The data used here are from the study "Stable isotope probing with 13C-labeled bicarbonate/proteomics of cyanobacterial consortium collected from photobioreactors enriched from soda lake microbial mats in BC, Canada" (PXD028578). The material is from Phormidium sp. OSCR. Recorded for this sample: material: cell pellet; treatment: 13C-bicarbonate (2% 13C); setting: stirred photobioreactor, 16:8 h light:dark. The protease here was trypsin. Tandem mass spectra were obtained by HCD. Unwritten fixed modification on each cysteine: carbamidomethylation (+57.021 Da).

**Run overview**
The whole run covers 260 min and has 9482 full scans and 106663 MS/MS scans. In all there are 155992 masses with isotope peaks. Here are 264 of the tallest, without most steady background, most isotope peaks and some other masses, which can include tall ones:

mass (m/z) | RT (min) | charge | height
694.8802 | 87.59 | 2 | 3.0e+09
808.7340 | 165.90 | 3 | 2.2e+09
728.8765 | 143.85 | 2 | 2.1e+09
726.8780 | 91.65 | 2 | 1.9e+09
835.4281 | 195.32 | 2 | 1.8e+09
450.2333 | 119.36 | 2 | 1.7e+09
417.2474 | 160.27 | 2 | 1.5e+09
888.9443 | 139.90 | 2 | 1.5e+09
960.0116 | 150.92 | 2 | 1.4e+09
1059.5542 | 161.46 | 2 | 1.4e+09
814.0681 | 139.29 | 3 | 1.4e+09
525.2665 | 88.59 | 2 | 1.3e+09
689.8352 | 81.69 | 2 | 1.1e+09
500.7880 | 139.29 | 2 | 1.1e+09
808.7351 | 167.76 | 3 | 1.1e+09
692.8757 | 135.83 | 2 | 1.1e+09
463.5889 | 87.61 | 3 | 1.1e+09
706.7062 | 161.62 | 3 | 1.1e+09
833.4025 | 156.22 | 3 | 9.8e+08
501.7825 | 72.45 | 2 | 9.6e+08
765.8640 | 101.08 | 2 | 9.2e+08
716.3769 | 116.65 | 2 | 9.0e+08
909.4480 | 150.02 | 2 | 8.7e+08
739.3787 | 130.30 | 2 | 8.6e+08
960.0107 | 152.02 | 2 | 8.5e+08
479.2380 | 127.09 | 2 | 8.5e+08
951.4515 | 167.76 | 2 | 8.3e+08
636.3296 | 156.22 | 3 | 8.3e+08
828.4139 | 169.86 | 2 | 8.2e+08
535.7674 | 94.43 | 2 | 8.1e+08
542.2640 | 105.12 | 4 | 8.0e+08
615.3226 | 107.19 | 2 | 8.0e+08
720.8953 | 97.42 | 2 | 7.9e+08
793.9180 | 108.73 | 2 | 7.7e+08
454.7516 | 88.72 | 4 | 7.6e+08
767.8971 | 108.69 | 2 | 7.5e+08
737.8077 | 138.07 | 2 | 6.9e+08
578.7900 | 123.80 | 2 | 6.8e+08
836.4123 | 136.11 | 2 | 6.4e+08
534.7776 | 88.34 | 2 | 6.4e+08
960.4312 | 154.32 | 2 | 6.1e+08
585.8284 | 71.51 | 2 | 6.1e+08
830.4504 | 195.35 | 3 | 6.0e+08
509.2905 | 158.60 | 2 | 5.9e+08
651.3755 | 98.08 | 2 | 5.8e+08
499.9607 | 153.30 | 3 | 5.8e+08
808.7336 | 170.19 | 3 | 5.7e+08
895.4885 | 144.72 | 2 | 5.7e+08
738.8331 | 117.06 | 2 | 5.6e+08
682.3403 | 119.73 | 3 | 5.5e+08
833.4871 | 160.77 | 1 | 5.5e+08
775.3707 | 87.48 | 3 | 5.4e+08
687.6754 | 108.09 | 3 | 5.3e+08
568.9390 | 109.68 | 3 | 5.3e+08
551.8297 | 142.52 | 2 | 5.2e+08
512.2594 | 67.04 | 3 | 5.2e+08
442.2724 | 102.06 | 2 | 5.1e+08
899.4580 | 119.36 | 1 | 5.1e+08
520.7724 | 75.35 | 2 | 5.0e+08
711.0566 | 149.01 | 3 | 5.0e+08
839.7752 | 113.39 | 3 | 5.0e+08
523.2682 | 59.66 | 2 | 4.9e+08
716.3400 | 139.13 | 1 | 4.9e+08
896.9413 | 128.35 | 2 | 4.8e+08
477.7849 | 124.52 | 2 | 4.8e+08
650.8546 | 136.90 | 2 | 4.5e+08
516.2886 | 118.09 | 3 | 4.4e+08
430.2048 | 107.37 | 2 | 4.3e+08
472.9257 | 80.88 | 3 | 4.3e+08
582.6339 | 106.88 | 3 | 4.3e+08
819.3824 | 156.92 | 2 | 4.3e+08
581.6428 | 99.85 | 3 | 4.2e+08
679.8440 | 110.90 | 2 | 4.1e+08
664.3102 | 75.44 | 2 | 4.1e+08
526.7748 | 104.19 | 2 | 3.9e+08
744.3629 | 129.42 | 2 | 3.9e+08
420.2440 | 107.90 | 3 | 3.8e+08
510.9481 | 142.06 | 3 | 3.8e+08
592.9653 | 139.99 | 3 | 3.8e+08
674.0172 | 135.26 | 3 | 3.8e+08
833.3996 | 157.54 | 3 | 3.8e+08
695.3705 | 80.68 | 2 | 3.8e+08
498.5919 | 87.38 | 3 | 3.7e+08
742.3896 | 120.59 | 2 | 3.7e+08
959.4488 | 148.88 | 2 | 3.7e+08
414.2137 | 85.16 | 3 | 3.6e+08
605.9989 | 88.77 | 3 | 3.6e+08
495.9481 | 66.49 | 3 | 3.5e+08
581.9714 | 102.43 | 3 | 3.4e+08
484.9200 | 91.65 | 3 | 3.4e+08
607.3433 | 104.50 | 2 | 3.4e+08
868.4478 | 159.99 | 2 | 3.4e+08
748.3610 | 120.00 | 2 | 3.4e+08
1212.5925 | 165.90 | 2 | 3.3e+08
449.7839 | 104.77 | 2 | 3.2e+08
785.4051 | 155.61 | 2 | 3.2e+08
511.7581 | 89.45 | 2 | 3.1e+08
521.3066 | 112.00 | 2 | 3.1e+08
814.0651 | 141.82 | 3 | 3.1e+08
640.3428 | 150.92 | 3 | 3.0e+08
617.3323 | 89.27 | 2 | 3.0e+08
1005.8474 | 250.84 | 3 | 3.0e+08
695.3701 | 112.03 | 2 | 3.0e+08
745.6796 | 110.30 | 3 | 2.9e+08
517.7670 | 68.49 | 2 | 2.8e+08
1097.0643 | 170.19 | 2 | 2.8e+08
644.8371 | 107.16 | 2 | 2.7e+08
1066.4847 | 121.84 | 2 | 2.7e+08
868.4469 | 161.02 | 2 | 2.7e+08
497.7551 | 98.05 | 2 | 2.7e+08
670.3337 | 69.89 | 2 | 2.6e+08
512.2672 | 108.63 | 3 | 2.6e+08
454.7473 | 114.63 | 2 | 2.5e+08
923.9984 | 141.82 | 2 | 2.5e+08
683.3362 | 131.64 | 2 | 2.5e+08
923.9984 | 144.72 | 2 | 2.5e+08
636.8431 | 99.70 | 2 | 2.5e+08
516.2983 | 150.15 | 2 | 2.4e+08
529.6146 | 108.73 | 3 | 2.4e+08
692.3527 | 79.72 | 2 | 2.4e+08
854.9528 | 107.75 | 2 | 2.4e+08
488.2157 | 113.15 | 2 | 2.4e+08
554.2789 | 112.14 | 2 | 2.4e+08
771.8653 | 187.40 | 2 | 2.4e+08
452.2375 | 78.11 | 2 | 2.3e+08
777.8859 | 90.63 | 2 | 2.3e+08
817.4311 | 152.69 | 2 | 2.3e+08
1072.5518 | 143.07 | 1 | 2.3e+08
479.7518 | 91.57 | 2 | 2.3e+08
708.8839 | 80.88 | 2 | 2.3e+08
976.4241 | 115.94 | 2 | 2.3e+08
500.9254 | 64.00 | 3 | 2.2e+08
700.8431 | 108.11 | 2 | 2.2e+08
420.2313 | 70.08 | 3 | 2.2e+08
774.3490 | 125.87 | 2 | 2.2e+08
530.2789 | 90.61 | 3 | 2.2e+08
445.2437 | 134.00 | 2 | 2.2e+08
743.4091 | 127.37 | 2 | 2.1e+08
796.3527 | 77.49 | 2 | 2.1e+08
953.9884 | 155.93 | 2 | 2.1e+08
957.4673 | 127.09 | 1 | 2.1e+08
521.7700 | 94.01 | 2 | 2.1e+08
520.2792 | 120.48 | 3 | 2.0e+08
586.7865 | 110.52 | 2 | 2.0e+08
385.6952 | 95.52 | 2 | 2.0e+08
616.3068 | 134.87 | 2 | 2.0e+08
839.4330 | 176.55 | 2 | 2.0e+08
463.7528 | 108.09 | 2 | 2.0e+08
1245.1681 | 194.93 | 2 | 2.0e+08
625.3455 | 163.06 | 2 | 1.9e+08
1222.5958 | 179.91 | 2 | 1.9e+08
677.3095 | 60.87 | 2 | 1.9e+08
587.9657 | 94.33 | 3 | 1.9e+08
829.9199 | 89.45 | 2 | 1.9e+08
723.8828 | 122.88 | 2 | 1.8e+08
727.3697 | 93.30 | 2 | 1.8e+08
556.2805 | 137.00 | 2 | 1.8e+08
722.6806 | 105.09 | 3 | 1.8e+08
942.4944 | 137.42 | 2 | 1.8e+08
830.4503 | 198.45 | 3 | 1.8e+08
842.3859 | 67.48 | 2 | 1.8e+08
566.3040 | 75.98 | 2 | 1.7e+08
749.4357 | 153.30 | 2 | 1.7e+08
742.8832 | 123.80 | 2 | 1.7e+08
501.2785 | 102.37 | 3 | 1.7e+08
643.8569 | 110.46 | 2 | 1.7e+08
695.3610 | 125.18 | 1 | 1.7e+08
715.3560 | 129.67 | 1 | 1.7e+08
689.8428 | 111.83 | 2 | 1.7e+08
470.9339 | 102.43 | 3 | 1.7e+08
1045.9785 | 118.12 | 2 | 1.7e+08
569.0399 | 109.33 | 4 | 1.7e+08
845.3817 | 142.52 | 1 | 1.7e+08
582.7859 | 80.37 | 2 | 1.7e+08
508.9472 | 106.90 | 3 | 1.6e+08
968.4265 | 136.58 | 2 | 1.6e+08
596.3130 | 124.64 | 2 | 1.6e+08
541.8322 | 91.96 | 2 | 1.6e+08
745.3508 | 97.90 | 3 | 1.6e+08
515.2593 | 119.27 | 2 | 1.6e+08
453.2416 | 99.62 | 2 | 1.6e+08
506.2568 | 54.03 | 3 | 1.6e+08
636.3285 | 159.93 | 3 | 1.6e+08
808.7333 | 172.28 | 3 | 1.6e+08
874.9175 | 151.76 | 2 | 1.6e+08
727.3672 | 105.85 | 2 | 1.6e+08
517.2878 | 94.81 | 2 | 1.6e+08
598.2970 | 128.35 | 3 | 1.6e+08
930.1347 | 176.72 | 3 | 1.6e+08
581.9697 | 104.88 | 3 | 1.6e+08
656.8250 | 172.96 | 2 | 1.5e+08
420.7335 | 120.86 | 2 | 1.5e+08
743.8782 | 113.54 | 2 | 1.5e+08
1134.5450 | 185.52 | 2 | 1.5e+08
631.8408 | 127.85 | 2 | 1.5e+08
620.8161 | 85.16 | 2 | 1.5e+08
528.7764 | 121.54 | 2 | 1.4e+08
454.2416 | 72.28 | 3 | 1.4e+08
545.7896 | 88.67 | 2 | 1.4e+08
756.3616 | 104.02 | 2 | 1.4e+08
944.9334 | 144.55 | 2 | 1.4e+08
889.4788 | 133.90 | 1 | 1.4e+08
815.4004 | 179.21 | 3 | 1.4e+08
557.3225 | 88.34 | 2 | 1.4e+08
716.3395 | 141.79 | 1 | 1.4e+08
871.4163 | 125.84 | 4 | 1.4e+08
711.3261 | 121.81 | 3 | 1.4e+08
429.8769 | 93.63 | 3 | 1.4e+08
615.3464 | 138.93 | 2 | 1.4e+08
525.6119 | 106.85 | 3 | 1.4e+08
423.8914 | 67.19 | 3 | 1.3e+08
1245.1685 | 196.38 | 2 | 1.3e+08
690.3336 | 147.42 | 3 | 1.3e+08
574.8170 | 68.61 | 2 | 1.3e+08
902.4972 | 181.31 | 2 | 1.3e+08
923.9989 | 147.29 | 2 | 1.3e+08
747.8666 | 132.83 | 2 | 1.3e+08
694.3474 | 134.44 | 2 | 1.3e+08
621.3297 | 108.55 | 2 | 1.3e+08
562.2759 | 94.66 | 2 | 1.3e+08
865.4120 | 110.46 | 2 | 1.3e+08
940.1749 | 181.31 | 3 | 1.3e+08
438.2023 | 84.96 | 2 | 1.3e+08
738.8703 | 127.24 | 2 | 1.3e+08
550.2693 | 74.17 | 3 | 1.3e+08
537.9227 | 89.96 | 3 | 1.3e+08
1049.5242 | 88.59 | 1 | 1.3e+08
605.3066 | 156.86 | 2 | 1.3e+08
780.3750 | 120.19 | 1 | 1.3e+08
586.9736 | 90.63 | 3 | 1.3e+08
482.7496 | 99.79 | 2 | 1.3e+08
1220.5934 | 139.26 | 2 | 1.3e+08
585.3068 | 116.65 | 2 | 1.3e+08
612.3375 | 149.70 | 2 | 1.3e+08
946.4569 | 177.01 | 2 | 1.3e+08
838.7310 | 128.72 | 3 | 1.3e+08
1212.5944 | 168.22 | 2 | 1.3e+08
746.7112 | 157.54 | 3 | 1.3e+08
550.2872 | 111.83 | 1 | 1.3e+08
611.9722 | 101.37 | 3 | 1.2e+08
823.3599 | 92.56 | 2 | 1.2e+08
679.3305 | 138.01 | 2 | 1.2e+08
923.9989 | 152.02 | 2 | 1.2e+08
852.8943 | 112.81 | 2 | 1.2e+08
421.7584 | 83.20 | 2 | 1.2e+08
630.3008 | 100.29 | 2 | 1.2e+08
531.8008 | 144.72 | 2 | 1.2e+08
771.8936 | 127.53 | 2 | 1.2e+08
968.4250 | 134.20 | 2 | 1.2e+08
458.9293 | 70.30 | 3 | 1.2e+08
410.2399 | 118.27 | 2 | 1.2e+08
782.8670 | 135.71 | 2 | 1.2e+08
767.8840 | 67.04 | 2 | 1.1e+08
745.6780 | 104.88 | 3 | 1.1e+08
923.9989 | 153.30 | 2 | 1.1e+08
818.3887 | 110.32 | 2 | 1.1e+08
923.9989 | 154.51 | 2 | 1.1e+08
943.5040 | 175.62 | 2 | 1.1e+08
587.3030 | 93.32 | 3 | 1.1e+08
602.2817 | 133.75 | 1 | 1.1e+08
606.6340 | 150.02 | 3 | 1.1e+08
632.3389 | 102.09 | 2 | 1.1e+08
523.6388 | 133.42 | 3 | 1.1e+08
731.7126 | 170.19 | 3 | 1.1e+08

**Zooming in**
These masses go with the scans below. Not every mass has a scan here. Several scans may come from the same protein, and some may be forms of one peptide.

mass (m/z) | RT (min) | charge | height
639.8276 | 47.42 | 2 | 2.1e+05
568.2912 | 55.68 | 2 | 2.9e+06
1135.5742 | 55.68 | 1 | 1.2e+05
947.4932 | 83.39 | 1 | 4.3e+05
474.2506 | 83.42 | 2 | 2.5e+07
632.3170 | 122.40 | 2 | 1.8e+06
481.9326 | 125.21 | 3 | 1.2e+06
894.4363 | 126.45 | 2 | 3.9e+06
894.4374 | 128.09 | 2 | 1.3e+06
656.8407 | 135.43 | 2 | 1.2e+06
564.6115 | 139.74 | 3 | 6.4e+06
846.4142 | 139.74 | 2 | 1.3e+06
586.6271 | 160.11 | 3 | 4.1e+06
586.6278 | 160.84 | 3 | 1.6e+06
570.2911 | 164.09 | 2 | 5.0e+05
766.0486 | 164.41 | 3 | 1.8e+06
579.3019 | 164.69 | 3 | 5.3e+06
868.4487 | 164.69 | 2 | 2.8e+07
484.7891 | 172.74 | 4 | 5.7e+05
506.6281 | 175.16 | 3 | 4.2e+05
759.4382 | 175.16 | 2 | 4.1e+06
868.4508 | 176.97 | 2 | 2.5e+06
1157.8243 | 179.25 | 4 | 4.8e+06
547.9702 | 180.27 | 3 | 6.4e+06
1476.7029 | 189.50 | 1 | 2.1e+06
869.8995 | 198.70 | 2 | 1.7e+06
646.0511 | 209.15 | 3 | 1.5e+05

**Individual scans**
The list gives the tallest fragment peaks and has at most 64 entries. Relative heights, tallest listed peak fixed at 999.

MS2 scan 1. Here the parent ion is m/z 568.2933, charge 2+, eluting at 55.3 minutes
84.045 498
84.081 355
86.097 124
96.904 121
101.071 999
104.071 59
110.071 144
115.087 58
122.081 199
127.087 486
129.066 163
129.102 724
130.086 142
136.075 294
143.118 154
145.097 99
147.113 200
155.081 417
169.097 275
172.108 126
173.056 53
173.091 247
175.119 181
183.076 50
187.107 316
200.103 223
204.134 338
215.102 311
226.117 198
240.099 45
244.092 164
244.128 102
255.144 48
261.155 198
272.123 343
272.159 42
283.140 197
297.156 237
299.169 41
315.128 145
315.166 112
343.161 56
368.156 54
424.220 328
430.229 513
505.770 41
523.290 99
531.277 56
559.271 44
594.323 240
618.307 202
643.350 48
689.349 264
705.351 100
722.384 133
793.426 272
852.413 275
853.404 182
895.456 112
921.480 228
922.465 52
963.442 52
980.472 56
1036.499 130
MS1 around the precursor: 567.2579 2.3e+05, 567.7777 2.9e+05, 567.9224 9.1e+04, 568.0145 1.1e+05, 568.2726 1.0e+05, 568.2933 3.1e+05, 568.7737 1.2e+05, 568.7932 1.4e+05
Peptide call: VDGAAQAVYNK
Confidence in the match: 99%
Other possibilities: none found
Labelled peaks: 84.045 (Q-NH3 immonium); 84.081 (K-NH3 immonium); 101.071 (Q immonium); 129.102 (y1-H2O); 130.086 (y1-NH3); 136.075 (Y immonium); 147.113 (y1); 187.107 (a2); 200.103 (int GAA); 215.102 (b2); 244.092 (int DGA); 244.128 (a3); 261.155 (y2); 272.123 (b3); 299.169 (int QAV); 315.128 (int DGAA); 315.166 (a4); 343.161 (b4); 424.220 (y3); 523.290 (y4); 594.323 (y5); 705.351 (y6-NH3); 722.384 (y6); 793.426 (y7); 921.480 (y9); 1036.499 (y10)

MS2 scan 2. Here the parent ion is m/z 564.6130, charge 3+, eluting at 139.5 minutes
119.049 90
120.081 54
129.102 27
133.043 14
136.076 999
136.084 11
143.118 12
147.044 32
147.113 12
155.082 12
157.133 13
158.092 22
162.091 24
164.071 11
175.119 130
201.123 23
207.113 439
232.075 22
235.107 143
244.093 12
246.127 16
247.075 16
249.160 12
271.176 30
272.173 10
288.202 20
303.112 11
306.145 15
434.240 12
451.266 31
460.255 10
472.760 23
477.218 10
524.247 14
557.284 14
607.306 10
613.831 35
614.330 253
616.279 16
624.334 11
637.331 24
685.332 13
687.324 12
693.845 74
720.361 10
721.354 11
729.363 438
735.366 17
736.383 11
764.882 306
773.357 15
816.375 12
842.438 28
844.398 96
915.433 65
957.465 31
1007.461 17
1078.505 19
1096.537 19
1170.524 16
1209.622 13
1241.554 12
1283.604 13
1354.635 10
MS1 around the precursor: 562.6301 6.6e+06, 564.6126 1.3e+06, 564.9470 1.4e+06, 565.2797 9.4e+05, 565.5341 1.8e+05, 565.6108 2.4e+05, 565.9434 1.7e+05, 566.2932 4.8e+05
Peptide call: YAACIRDLDYYLR
Confidence in the match: 99%
Other possibilities: none found
Labelled peaks: 133.043 (C(cam) immonium); 136.076 (Y immonium); 158.092 (y1-NH3); 175.119 (y1); 207.113 (a2); 232.075 (int AC); 235.107 (b2); 271.176 (y2-NH3); 288.202 (y2); 303.112 (int AAC); 306.145 (b3); 434.240 (y3-NH3); 451.266 (y3); 557.284 (y8(2+)); 613.831 (y9(2+)); 614.330 (y4); 685.332 (y10-NH3(2+)); 693.845 (y10(2+)); 720.361 (y11-H2O(2+)); 729.363 (y5); 735.366 (b6); 764.882 (y12(2+)); 842.438 (y6); 957.465 (y7); 1078.505 (b9); 1096.537 (y8-NH3); 1209.622 (y9-NH3); 1241.554 (b10)

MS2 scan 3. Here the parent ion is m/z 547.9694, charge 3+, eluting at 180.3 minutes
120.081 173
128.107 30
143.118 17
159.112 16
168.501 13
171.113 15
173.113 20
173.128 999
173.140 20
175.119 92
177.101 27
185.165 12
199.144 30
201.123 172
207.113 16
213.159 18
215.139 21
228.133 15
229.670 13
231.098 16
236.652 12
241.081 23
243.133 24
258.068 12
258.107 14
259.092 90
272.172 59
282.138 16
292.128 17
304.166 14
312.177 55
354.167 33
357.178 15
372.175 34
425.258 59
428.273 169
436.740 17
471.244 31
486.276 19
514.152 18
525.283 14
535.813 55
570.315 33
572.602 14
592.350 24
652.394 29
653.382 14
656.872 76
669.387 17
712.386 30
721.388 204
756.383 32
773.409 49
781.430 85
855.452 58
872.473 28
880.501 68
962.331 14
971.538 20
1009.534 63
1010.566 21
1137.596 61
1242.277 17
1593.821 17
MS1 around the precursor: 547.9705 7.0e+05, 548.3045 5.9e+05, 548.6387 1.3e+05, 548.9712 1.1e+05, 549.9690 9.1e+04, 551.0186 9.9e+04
Peptide call: IGFSVQEVENLLHR with an M+1 precursor
Confidence in the match: 90%
Other possibilities: none found
Labelled peaks: 120.081 (F immonium); 143.118 (a2); 171.113 (b2); 175.119 (y1); 292.128 (int GFS); 312.177 (y2); 357.178 (int VQE); 425.258 (y3); 486.276 (b5-H2O); 652.394 (y5); 781.430 (y6); 880.501 (y7); 1009.534 (y8); 1137.596 (y9)

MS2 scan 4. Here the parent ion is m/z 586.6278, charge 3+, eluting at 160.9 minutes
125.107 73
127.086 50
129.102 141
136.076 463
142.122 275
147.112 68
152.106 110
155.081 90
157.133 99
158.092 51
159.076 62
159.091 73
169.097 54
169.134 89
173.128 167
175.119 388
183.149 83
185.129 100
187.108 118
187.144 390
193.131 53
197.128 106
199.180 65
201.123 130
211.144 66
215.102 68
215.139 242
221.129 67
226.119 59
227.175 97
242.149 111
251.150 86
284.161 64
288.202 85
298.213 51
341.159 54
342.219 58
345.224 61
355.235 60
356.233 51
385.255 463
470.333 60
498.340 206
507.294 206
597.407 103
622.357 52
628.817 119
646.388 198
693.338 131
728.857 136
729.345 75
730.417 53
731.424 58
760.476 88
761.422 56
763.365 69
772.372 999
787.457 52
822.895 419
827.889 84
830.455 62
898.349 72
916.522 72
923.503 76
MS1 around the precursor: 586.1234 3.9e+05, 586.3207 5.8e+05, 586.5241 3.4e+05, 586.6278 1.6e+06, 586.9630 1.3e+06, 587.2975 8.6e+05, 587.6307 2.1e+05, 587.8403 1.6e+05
Peptide call: LTSAESLLCDGSITLR with a sodium ion in place of a proton (+21.982 Da) (unlocalised)
Confidence in the match: 90%
Other possibilities: none found
Labelled peaks: 158.092 (y1-NH3); 159.076 (int SA); 173.128 (int SL-CO); 175.119 (y1); 187.144 (a2); 197.128 (b2-H2O); 199.180 (int LL-CO); 201.123 (int SL); 215.139 (b2); 227.175 (int LL); 284.161 (b3-H2O); 288.202 (y2); 628.817 (y11(2+)); 646.388 (y6); 693.338 (y12(2+)); 728.857 (y13(2+)); 763.365 (y14-H2O(2+)); 772.372 (y14(2+)); 822.895 (y15(2+))

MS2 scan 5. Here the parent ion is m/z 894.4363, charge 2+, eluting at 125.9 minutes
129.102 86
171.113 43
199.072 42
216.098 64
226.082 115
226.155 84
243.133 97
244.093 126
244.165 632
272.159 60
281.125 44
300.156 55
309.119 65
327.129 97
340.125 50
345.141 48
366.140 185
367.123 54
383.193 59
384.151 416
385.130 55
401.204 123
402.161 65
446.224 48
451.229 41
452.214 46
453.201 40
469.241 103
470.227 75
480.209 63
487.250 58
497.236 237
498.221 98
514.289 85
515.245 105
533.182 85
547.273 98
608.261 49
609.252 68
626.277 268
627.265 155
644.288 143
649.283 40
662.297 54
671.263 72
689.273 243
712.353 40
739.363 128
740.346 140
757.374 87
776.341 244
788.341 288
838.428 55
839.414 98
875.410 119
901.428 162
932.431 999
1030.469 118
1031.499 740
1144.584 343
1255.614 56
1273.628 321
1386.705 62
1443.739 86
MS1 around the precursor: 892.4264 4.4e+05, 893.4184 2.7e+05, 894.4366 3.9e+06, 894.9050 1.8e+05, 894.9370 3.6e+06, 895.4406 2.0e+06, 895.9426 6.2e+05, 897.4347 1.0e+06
Peptide call: no peptide assigned

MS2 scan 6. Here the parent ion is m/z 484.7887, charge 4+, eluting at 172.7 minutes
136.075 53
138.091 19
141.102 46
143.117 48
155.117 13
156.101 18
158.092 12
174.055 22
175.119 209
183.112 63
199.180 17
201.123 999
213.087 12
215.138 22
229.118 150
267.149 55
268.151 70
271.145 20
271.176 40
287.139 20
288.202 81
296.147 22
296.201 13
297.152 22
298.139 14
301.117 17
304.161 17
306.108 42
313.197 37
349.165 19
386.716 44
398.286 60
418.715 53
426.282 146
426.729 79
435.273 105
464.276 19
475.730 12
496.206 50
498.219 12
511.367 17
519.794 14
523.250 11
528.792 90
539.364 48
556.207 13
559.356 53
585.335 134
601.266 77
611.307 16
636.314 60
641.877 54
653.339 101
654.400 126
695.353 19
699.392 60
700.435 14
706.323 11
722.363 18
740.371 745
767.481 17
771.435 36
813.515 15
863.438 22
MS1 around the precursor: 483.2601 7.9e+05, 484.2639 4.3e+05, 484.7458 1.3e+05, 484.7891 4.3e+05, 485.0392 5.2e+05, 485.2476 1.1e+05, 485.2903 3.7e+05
Peptide call: RGVLLDLLERPDLGTLR
Confidence in the match: 99%
Other possibilities: none found
Labelled peaks: 158.092 (y1-NH3); 175.119 (y1); 271.176 (y2-NH3); 288.202 (y2); 313.197 (b3); 398.286 (a4); 426.282 (b4); 464.276 (y8(2+)); 511.367 (a5); 528.792 (y9(2+)); 539.364 (b5); 559.356 (y5); 585.335 (y10(2+)); 641.877 (y11(2+)); 699.392 (y12(2+)); 767.481 (b7); 771.435 (y7)

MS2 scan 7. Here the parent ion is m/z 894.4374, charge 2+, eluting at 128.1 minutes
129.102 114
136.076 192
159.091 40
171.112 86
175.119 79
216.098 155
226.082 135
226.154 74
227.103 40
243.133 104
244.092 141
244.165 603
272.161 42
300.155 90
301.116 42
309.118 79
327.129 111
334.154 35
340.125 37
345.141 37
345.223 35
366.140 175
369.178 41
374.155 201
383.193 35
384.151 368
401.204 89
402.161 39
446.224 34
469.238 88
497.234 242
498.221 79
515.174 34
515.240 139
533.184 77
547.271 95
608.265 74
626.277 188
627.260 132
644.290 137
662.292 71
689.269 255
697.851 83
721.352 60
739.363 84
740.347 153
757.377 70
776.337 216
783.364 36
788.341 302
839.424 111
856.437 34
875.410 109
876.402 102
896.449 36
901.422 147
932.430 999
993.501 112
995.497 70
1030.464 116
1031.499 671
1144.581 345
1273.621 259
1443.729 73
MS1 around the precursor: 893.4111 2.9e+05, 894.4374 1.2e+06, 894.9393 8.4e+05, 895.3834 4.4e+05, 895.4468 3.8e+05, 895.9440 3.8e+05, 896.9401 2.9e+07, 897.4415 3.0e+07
Peptide call: none found

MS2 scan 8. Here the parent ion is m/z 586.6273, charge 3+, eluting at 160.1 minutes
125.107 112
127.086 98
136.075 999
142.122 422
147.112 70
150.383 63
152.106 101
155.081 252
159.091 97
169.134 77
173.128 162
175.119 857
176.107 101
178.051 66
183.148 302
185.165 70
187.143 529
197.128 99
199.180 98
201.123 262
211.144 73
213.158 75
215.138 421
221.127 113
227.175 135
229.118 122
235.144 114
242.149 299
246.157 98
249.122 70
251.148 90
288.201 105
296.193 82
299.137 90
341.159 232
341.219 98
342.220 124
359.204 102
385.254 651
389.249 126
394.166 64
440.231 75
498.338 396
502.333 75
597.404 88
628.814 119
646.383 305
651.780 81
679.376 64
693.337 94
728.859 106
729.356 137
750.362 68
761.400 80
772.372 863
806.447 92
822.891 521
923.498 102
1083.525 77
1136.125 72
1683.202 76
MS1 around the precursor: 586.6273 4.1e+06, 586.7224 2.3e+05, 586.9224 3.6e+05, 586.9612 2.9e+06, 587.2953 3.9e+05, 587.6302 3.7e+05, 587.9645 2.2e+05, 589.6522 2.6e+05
Same precursor as scan 4. Shared peaks include that scan's y1, y2, y6, y11(2+), y12(2+), y13(2+), y14(2+) and y15(2+).
Peptide call: LTSAESLLCDGSITLR + a sodium ion in place of a proton (+21.982 Da) (site open)
Confidence in the match: 90%
Other possibilities: none found
Labelled peaks: 175.119 (y1); 187.143 (a2); 197.128 (b2-H2O); 215.138 (b2); 288.201 (y2); 389.249 (y3); 502.333 (y4); 628.814 (y11(2+)); 646.383 (y6); 693.337 (y12(2+)); 728.859 (y13(2+)); 729.356 (y13(2+) 13C); 772.372 (y14(2+)); 822.891 (y15(2+))

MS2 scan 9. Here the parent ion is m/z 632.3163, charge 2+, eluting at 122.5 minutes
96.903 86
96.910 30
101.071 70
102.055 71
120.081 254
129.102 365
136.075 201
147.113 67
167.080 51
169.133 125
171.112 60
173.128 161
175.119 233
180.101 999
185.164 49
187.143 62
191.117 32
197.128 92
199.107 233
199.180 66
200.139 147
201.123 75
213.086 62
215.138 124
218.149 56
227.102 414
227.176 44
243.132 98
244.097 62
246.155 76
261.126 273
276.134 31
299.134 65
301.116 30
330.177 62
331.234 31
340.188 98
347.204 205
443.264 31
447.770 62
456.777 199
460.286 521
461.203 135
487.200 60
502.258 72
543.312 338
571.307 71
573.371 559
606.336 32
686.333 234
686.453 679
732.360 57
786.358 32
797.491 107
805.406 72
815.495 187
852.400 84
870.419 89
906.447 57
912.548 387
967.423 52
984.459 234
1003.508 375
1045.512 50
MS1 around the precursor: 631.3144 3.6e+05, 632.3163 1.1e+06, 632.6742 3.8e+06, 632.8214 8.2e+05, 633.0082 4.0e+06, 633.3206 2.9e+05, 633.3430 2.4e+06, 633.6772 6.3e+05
Peptide call: LM(ox)PTFDPDIAK
Confidence in the match: 99%
Other possibilities: none found
Source protein: Dihydrolipoyl dehydrogenase (Osc7112_6179, K9VQY3, Phormidium nigroviride)
Labelled peaks: 120.081 (F immonium); 129.102 (y1-H2O); 147.113 (y1); 197.128 (b2-CH4SO); 201.123 (y2-NH3); 218.149 (y2); 261.126 (b2); 331.234 (y3); 502.258 (y9(2+)); 543.312 (y5); 805.406 (y7); 906.447 (y8); 1003.508 (y9)
Probable co-eluting peptide: AKLEEDPSNPELILTAR (3+, m/z 632.67): 175.119 (y1); 200.139 (b2); 246.155 (y2); 347.204 (y3); 460.286 (y4); 571.307 (b5); 573.371 (y5); 686.333 (b6); 686.453 (y6); 815.495 (y7); 870.419 (b8); 912.548 (y8); 984.459 (b9)

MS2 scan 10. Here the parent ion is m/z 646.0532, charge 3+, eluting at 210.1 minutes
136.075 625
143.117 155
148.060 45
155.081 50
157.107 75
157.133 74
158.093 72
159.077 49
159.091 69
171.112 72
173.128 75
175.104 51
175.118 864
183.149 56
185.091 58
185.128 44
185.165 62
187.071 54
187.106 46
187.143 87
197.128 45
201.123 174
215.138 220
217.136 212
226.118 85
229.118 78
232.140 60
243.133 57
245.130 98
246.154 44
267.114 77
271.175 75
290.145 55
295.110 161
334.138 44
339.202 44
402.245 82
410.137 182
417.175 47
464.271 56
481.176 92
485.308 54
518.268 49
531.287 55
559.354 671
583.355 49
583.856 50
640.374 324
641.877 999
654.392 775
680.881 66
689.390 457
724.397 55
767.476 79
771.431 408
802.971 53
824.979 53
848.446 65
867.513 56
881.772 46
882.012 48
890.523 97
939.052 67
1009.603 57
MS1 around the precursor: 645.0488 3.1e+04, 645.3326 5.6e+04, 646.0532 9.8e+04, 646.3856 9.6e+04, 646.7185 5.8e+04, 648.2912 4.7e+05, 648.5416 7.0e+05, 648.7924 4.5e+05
Same neutral mass as scan 6, at another charge, but 37 min later. The peaks in common include that scan's b7, y1, y5, y7, y8(2+) and y11(2+).
Peptide call: RGVLLDLLERPDLGTLR
Confidence in the match: 90%
Other possibilities: none found
Labelled peaks: 143.117 (int LG-CO); 157.107 (y1-H2O); 158.093 (y1-NH3); 159.077 (int GT); 171.112 (int LG); 175.118 (y1); 187.143 (int TL-CO); 197.128 (int TL-H2O); 201.123 (int LD-CO); 215.138 (int TL); 229.118 (int LD); 243.133 (int LE); 271.175 (y2-NH3); 464.271 (y8(2+)); 559.354 (y5); 583.355 (b10(2+)); 583.856 (b10(2+) 13C); 640.374 (precursor-NH3(3+)); 641.877 (y11(2+)); 654.392 (b6); 680.881 (b12-NH3(2+)); 689.390 (b12(2+)); 767.476 (b7); 771.431 (y7); 882.012 (y16-NH3(2+)); 890.523 (y16(2+)); 1009.603 (b9)

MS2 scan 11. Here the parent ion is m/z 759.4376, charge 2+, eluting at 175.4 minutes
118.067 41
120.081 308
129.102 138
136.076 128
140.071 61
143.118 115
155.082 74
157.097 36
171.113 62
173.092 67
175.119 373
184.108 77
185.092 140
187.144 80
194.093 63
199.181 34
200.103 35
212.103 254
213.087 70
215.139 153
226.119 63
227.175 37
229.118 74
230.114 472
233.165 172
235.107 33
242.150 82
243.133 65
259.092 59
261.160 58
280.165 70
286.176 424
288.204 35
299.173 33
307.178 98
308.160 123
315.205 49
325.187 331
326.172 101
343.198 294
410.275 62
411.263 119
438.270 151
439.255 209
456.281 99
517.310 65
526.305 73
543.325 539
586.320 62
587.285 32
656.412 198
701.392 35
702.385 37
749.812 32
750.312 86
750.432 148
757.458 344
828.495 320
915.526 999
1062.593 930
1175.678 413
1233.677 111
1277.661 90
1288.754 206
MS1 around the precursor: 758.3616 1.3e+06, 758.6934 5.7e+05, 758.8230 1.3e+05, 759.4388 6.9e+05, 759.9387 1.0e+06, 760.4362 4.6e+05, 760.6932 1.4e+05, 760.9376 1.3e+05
Peptide call: QTLLFSATLPSAIR
Confidence in the match: 99%
Other possibilities: none found
Labelled peaks: 120.081 (F immonium); 155.082 (int AT-H2O); 157.097 (int PS-CO); 173.092 (int AT); 175.119 (y1); 185.092 (int PS); 187.144 (int TL-CO); 199.181 (int LL-CO); 212.103 (b2-H2O); 213.087 (b2-NH3); 215.139 (int TL); 227.175 (int LL); 230.114 (b2); 233.165 (int LF-CO); 235.107 (int FS); 261.160 (int LF); 286.176 (int ATL); 288.204 (y2); 315.205 (a3); 325.187 (b3-H2O); 326.172 (b3-NH3); 343.198 (b3); 438.270 (b4-H2O); 439.255 (b4-NH3); 456.281 (b4); 543.325 (y5); 586.320 (b5-NH3); 656.412 (y6); 750.432 (precursor-H2O(2+)); 757.458 (y7); 828.495 (y8); 915.526 (y9); 1062.593 (y10); 1175.678 (y11); 1288.754 (y12)

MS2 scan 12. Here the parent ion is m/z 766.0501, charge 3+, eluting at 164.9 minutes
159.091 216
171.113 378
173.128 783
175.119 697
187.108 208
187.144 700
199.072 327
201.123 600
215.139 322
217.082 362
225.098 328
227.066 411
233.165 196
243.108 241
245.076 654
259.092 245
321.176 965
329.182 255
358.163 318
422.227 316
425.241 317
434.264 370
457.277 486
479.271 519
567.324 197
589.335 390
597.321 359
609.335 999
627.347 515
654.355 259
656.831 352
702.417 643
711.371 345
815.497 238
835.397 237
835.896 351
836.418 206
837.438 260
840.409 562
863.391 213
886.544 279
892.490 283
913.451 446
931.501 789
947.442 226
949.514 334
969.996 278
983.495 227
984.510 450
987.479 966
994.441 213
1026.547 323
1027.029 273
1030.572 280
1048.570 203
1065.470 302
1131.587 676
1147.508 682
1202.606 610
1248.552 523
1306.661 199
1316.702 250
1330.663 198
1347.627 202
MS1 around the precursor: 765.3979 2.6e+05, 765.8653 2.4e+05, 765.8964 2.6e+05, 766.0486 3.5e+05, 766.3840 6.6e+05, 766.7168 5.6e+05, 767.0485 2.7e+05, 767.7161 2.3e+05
Peptide call: EDLIRPPQVTCFENYISSK
Confidence in the match: 99%
Other possibilities: none found
Labelled peaks: 173.128 (int VT-CO); 201.123 (int VT); 217.082 (a2); 227.066 (b2-H2O); 245.076 (b2); 321.176 (y3); 329.182 (int QVT); 358.163 (b3); 434.264 (y4); 479.271 (int RPPQ); 597.321 (y5); 609.335 (b5-H2O); 627.347 (b5); 711.371 (y6); 835.397 (y14(2+)); 835.896 (y14(2+) 13C); 840.409 (y7); 913.451 (y15(2+)); 931.501 (b8-H2O); 949.514 (b8); 969.996 (y16(2+)); 987.479 (y8); 1026.547 (y17(2+)); 1030.572 (b9-H2O); 1048.570 (b9); 1147.508 (y9); 1248.552 (y10); 1347.627 (y11)

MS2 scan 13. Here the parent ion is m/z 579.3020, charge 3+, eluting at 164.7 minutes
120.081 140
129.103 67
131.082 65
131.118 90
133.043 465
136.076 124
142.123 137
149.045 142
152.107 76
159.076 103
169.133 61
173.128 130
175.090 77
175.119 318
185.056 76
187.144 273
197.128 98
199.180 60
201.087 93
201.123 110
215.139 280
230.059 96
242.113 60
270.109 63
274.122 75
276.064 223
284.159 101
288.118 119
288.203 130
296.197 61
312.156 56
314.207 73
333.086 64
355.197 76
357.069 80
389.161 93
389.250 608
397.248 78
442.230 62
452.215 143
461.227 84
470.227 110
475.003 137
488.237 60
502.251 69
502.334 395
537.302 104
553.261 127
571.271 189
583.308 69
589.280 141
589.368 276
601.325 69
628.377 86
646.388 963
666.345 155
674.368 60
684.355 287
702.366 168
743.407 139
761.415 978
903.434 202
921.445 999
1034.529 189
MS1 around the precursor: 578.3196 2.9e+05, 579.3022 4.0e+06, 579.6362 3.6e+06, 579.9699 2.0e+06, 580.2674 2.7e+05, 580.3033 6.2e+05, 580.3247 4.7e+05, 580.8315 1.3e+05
Relative to scan 8, the neutral mass is about 21.98 Da lighter. Recurring here: that scan's b2, y1, y2, y3, y4 and y6.
Peptide call: LTSAESLLCDGSITLR
Confidence in the match: 99%
Other possibilities: none found
Labelled peaks: 131.082 (int SA-CO); 133.043 (C(cam) immonium); 159.076 (int SA); 173.128 (int SL-CO); 175.119 (y1); 187.144 (a2); 197.128 (b2-H2O); 201.087 (int AE); 201.123 (int SL); 215.139 (b2); 270.109 (int SAE-H2O); 274.122 (int LC); 276.064 (int CD); 284.159 (b3-H2O); 288.118 (int SAE); 288.203 (y2); 296.197 (int SLL-H2O); 314.207 (int SLL); 333.086 (int CDG); 355.197 (b4-H2O); 389.250 (y3); 461.227 (y8(2+)); 502.251 (b5); 502.334 (y4); 571.271 (b6-H2O); 589.280 (b6); 589.368 (y5); 628.377 (y6-H2O); 646.388 (y6); 674.368 (a7); 684.355 (b7-H2O); 702.366 (b7); 743.407 (y7-H2O); 761.415 (y7); 903.434 (y8-H2O); 921.445 (y8); 1034.529 (y9)

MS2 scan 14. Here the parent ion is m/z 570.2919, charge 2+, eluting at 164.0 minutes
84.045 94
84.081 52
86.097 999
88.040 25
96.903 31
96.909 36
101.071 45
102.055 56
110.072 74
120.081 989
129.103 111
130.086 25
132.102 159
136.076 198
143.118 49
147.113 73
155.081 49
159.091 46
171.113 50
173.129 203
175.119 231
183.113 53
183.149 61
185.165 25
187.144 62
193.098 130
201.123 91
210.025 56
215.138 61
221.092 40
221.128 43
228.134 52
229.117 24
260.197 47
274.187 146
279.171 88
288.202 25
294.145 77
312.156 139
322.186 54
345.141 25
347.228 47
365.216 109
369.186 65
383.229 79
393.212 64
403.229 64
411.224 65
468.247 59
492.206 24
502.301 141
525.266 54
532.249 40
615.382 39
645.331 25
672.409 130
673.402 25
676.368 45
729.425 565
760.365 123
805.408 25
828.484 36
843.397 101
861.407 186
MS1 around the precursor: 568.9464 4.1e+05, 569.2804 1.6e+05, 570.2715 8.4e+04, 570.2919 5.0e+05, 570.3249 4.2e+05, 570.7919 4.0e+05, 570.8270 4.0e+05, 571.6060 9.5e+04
Peptide call: RPDYLDTFL
Confidence in the match: 80%
Other possibilities: none found
Labelled peaks: 86.097 (L/I immonium); 88.040 (D immonium); 120.081 (F immonium); 132.102 (y1); 136.076 (Y immonium); 201.123 (int LD-CO); 229.117 (int LD); 279.171 (y2); 369.186 (b3); 532.249 (b4); 645.331 (b5); 760.365 (b6); 843.397 (b7-H2O); 861.407 (b7)

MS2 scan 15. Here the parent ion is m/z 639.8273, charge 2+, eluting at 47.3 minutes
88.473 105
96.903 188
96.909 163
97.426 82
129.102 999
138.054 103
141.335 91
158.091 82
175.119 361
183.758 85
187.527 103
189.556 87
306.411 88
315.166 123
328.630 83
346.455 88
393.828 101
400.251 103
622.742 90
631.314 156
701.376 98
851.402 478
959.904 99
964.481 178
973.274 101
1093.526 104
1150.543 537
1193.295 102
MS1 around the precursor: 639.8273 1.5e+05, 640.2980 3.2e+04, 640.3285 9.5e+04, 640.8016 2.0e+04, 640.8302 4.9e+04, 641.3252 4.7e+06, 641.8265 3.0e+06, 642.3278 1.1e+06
Peptide call: KGEINCTISTR
Confidence in the match: 99%
Other possibilities: none found
Labelled peaks: 158.091 (y1-NH3); 175.119 (y1); 315.166 (b3); 631.314 (precursor-NH3(2+)); 851.402 (y7); 964.481 (y8); 1093.526 (y9); 1150.543 (y10)

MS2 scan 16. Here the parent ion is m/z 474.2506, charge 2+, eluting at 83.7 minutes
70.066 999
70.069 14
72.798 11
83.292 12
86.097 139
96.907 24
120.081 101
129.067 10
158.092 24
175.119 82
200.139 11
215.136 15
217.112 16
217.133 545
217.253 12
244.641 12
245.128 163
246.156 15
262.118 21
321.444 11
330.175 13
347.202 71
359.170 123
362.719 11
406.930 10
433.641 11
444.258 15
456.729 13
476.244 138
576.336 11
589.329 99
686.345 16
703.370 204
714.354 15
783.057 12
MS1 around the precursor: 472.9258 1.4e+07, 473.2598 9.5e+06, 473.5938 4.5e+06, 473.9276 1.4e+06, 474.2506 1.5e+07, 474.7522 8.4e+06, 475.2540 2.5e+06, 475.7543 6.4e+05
Peptide call: PFNIETAR
Confidence in the match: 99%
Other possibilities: none found
Labelled peaks: 70.066 (P immonium); 86.097 (L/I immonium); 120.081 (F immonium); 158.092 (y1-NH3); 175.119 (y1); 217.133 (a2); 245.128 (b2); 246.156 (y2); 262.118 (int FN); 330.175 (y3-NH3); 347.202 (y3); 359.170 (b3); 476.244 (y4); 589.329 (y5); 686.345 (y6-NH3); 703.370 (y6)

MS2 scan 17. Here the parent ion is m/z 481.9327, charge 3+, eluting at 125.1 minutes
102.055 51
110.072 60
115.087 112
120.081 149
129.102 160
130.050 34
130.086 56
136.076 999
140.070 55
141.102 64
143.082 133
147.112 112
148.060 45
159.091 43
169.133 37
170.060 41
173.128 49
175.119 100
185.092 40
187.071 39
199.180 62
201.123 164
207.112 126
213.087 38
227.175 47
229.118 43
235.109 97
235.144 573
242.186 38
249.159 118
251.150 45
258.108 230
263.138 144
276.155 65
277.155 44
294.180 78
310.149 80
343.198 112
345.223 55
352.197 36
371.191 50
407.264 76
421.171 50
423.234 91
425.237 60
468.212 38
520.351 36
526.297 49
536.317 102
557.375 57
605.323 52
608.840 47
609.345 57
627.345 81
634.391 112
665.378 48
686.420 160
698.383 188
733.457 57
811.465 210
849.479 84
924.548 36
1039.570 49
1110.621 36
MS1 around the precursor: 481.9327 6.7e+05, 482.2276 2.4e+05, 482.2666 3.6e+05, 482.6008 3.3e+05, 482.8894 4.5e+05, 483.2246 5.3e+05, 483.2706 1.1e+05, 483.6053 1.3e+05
Peptide call: VYAGEILATHLKE
Confidence in the match: 99%
Other possibilities: none found
Labelled peaks: 102.055 (E immonium); 110.072 (H immonium); 130.050 (y1-H2O); 136.076 (Y immonium); 148.060 (y1); 187.071 (int GE); 199.180 (int IL-CO); 207.112 (int YA-CO); 227.175 (int IL); 235.109 (int YA); 235.144 (a2); 242.186 (int LK); 251.150 (int HL); 258.108 (int AGE); 263.138 (b2); 276.155 (y2); 310.149 (int ATH); 352.197 (int THL); 371.191 (int AGEI); 421.171 (int YAGE); 423.234 (int LATH); 526.297 (y4); 627.345 (y5); 698.383 (y6); 811.465 (y7); 924.548 (y8); 1110.621 (y10)

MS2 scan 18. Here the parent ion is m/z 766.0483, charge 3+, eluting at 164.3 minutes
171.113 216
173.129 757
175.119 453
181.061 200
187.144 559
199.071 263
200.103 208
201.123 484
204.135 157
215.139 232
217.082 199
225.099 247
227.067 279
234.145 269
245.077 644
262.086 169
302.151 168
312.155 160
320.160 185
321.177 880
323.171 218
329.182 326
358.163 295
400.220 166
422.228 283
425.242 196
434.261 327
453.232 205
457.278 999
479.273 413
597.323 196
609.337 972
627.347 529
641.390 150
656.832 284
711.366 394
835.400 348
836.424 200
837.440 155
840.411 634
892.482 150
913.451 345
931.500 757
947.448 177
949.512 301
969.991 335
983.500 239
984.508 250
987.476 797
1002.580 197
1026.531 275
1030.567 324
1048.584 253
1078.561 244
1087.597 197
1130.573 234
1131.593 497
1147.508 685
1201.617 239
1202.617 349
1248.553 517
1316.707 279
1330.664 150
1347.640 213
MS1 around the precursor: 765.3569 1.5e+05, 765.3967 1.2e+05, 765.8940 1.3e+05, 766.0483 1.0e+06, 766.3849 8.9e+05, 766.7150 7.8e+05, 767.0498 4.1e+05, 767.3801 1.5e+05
Same precursor as scan 12. Recurring here: that scan's y7, y8, y9, y10, y14(2+), y15(2+), y16(2+) and y17(2+).
Peptide call: EDLIRPPQVTCFENYISSK
Confidence in the match: 99%
Other possibilities: none found
Labelled peaks: 173.129 (int VT-CO); 201.123 (int VT); 217.082 (a2); 227.067 (b2-H2O); 234.145 (y2); 245.077 (b2); 262.086 (int TC); 321.177 (y3); 323.171 (int PPQ); 329.182 (int QVT); 358.163 (b3); 434.261 (y4); 453.232 (b4-H2O); 479.273 (int RPPQ); 597.323 (y5); 609.337 (b5-H2O); 627.347 (b5); 711.366 (y6); 835.400 (y14(2+)); 840.411 (y7); 913.451 (y15(2+)); 931.500 (b8-H2O); 949.512 (b8); 969.991 (y16(2+)); 987.476 (y8); 1026.531 (y17(2+)); 1030.567 (b9-H2O); 1048.584 (b9); 1147.508 (y9); 1248.553 (y10)

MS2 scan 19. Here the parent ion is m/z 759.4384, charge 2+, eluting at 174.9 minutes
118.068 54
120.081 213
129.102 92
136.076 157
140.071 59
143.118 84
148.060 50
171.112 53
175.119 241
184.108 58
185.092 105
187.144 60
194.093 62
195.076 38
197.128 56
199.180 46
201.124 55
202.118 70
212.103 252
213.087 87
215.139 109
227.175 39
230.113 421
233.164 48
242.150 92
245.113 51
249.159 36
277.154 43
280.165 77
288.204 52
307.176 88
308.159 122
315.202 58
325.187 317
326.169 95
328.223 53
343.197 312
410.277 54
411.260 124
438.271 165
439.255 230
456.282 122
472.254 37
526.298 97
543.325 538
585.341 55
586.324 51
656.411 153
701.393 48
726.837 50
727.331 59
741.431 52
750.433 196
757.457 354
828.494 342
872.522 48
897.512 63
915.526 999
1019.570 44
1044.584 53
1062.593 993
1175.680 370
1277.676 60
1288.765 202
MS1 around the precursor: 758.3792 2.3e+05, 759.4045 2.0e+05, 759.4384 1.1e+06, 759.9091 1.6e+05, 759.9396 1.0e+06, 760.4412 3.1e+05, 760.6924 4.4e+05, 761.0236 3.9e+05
Same precursor as scan 11. Recurring here: scan 11's y5, y6, y7, y8, y9, y10, y11 and y12.
Peptide call: QTLLFSATLPSAIR
Confidence in the match: 99%
Other possibilities: none found
Labelled peaks: 120.081 (F immonium); 175.119 (y1); 185.092 (int PS); 187.144 (int TL-CO); 197.128 (int TL-H2O); 199.180 (int LL-CO); 202.118 (a2); 212.103 (b2-H2O); 213.087 (b2-NH3); 215.139 (int TL); 227.175 (int LL); 230.113 (b2); 288.204 (y2); 315.202 (a3); 325.187 (b3-H2O); 326.169 (b3-NH3); 328.223 (int TLL); 343.197 (b3); 438.271 (b4-H2O); 439.255 (b4-NH3); 456.282 (b4); 526.298 (y5-NH3); 543.325 (y5); 585.341 (b5-H2O); 586.324 (b5-NH3); 656.411 (y6); 750.433 (precursor-H2O(2+)); 757.457 (y7); 828.494 (y8); 897.512 (y9-H2O); 915.526 (y9); 1044.584 (y10-H2O); 1062.593 (y10); 1175.680 (y11); 1288.765 (y12)

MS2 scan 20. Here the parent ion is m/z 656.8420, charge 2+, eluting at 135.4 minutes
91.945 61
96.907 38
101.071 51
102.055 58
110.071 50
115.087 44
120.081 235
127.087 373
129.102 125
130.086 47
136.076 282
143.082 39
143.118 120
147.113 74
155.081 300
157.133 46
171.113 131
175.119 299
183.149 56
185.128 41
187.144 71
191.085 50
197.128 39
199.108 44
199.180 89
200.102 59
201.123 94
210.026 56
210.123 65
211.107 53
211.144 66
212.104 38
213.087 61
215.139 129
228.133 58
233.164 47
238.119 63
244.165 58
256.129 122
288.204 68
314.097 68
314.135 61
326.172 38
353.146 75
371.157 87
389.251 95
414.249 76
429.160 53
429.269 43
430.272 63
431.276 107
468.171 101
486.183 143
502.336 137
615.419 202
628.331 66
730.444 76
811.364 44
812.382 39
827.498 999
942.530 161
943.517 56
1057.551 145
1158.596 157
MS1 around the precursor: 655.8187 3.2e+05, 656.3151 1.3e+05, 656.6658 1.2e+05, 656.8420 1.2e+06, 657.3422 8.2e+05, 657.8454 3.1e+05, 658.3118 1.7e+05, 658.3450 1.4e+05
Peptide call: GPTDDPEILSLR
Confidence in the match: 99%
Other possibilities: none found
Labelled peaks: 102.055 (E immonium); 127.087 (a2); 155.081 (b2); 171.113 (int PT-CO); 175.119 (y1); 199.108 (int PT); 201.123 (int LS); 213.087 (int DP); 228.133 (a3); 238.119 (b3-H2O); 256.129 (b3); 288.204 (y2); 314.135 (int PTD); 353.146 (b4-H2O); 371.157 (b4); 414.249 (y7(2+)); 429.160 (int PTDD); 468.171 (b5-H2O); 486.183 (b5); 628.331 (y11(2+)); 730.444 (y6); 827.498 (y7); 942.530 (y8); 1057.551 (y9); 1158.596 (y10)

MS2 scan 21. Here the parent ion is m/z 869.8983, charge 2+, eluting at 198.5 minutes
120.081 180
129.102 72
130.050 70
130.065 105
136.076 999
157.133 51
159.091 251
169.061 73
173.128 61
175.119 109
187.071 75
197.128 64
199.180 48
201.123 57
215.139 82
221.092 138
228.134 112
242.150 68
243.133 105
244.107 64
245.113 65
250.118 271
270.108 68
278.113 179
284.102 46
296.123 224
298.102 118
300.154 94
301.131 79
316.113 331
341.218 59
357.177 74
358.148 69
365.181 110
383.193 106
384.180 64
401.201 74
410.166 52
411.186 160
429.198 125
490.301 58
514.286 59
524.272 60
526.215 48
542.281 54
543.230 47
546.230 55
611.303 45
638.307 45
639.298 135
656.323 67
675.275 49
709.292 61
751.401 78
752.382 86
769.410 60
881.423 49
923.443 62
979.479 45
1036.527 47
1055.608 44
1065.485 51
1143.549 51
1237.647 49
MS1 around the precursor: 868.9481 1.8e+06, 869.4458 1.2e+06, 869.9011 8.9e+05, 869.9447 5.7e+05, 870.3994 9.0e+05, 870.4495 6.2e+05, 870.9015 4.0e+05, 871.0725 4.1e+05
Peptide call: no reliable match

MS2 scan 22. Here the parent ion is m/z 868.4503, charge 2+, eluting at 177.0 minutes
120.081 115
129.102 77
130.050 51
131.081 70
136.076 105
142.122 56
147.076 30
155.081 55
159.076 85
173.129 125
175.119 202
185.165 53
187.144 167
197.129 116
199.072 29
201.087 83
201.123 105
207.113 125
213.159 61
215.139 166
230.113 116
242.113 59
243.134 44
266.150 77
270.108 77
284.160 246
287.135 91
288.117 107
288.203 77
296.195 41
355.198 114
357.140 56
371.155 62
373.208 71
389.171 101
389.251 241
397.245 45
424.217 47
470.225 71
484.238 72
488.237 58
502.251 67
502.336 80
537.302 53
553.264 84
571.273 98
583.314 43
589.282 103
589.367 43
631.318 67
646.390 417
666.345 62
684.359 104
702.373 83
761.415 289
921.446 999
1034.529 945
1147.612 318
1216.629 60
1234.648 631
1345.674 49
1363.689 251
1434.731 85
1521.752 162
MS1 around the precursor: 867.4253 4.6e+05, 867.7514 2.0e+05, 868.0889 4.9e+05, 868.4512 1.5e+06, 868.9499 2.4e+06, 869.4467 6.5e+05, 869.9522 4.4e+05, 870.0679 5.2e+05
Same neutral mass as scan 13, in a different charge state, but 12 min later. The peaks in common include that scan's y2, y3, y4, y5, y6, y7, y8 and y9.
Peptide call: LTSAESLLCDGSITLR
Confidence in the match: 99%
Other possibilities: none found
Labelled peaks: 131.081 (int SA-CO); 159.076 (int SA); 173.129 (int SL-CO); 175.119 (y1); 187.144 (a2); 197.129 (b2-H2O); 201.087 (int AE); 201.123 (int SL); 215.139 (b2); 270.108 (int SAE-H2O); 284.160 (b3-H2O); 288.117 (int SAE); 288.203 (y2); 355.198 (b4-H2O); 373.208 (b4); 389.251 (y3); 484.238 (b5-H2O); 502.251 (b5); 502.336 (y4); 571.273 (b6-H2O); 589.282 (b6); 589.367 (y5); 646.390 (y6); 684.359 (b7-H2O); 702.373 (b7); 761.415 (y7); 921.446 (y8); 1034.529 (y9); 1147.612 (y10); 1216.629 (y11-H2O); 1234.648 (y11); 1345.674 (y12-H2O); 1363.689 (y12); 1434.731 (y13); 1521.752 (y14)

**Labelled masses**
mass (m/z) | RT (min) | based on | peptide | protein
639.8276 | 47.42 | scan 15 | KGEINCTISTR | -
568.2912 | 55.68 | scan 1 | VDGAAQAVYNK | -
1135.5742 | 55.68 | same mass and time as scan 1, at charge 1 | VDGAAQAVYNK | -
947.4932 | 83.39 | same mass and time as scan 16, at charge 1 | PFNIETAR | -
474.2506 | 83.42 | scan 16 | PFNIETAR | -
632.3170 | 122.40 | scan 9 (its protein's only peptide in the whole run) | LM(ox)PTFDPDIAK | Dihydrolipoyl dehydrogenase (K9VQY3) (rests on one peptide)
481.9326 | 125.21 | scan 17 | VYAGEILATHLKE | -
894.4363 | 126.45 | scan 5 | not assigned | -
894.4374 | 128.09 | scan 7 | not assigned | -
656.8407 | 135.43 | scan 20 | GPTDDPEILSLR | -
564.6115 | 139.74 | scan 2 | YAACIRDLDYYLR | -
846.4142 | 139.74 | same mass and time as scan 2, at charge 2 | YAACIRDLDYYLR | -
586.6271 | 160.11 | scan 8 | LTSAESLLCDGSITLR and a sodium ion in place of a proton (+21.982 Da), position not fixed by the fragments | -
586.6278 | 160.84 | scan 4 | LTSAESLLCDGSITLR plus a sodium ion in place of a proton (+21.982 Da), site not determined | -
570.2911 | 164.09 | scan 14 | RPDYLDTFL (uncertain) | -
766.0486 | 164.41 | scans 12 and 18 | EDLIRPPQVTCFENYISSK | -
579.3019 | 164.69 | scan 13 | LTSAESLLCDGSITLR | -
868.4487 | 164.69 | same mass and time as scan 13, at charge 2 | LTSAESLLCDGSITLR | -
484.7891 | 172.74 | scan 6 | RGVLLDLLERPDLGTLR | -
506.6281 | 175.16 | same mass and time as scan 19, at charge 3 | QTLLFSATLPSAIR | -
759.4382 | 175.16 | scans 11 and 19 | QTLLFSATLPSAIR | -
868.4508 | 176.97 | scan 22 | LTSAESLLCDGSITLR | -
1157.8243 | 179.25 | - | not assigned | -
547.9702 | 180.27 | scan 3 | IGFSVQEVENLLHR with an M+1 precursor | -
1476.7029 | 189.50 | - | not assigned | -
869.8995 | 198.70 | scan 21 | not assigned | -
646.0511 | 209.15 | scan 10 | RGVLLDLLERPDLGTLR | -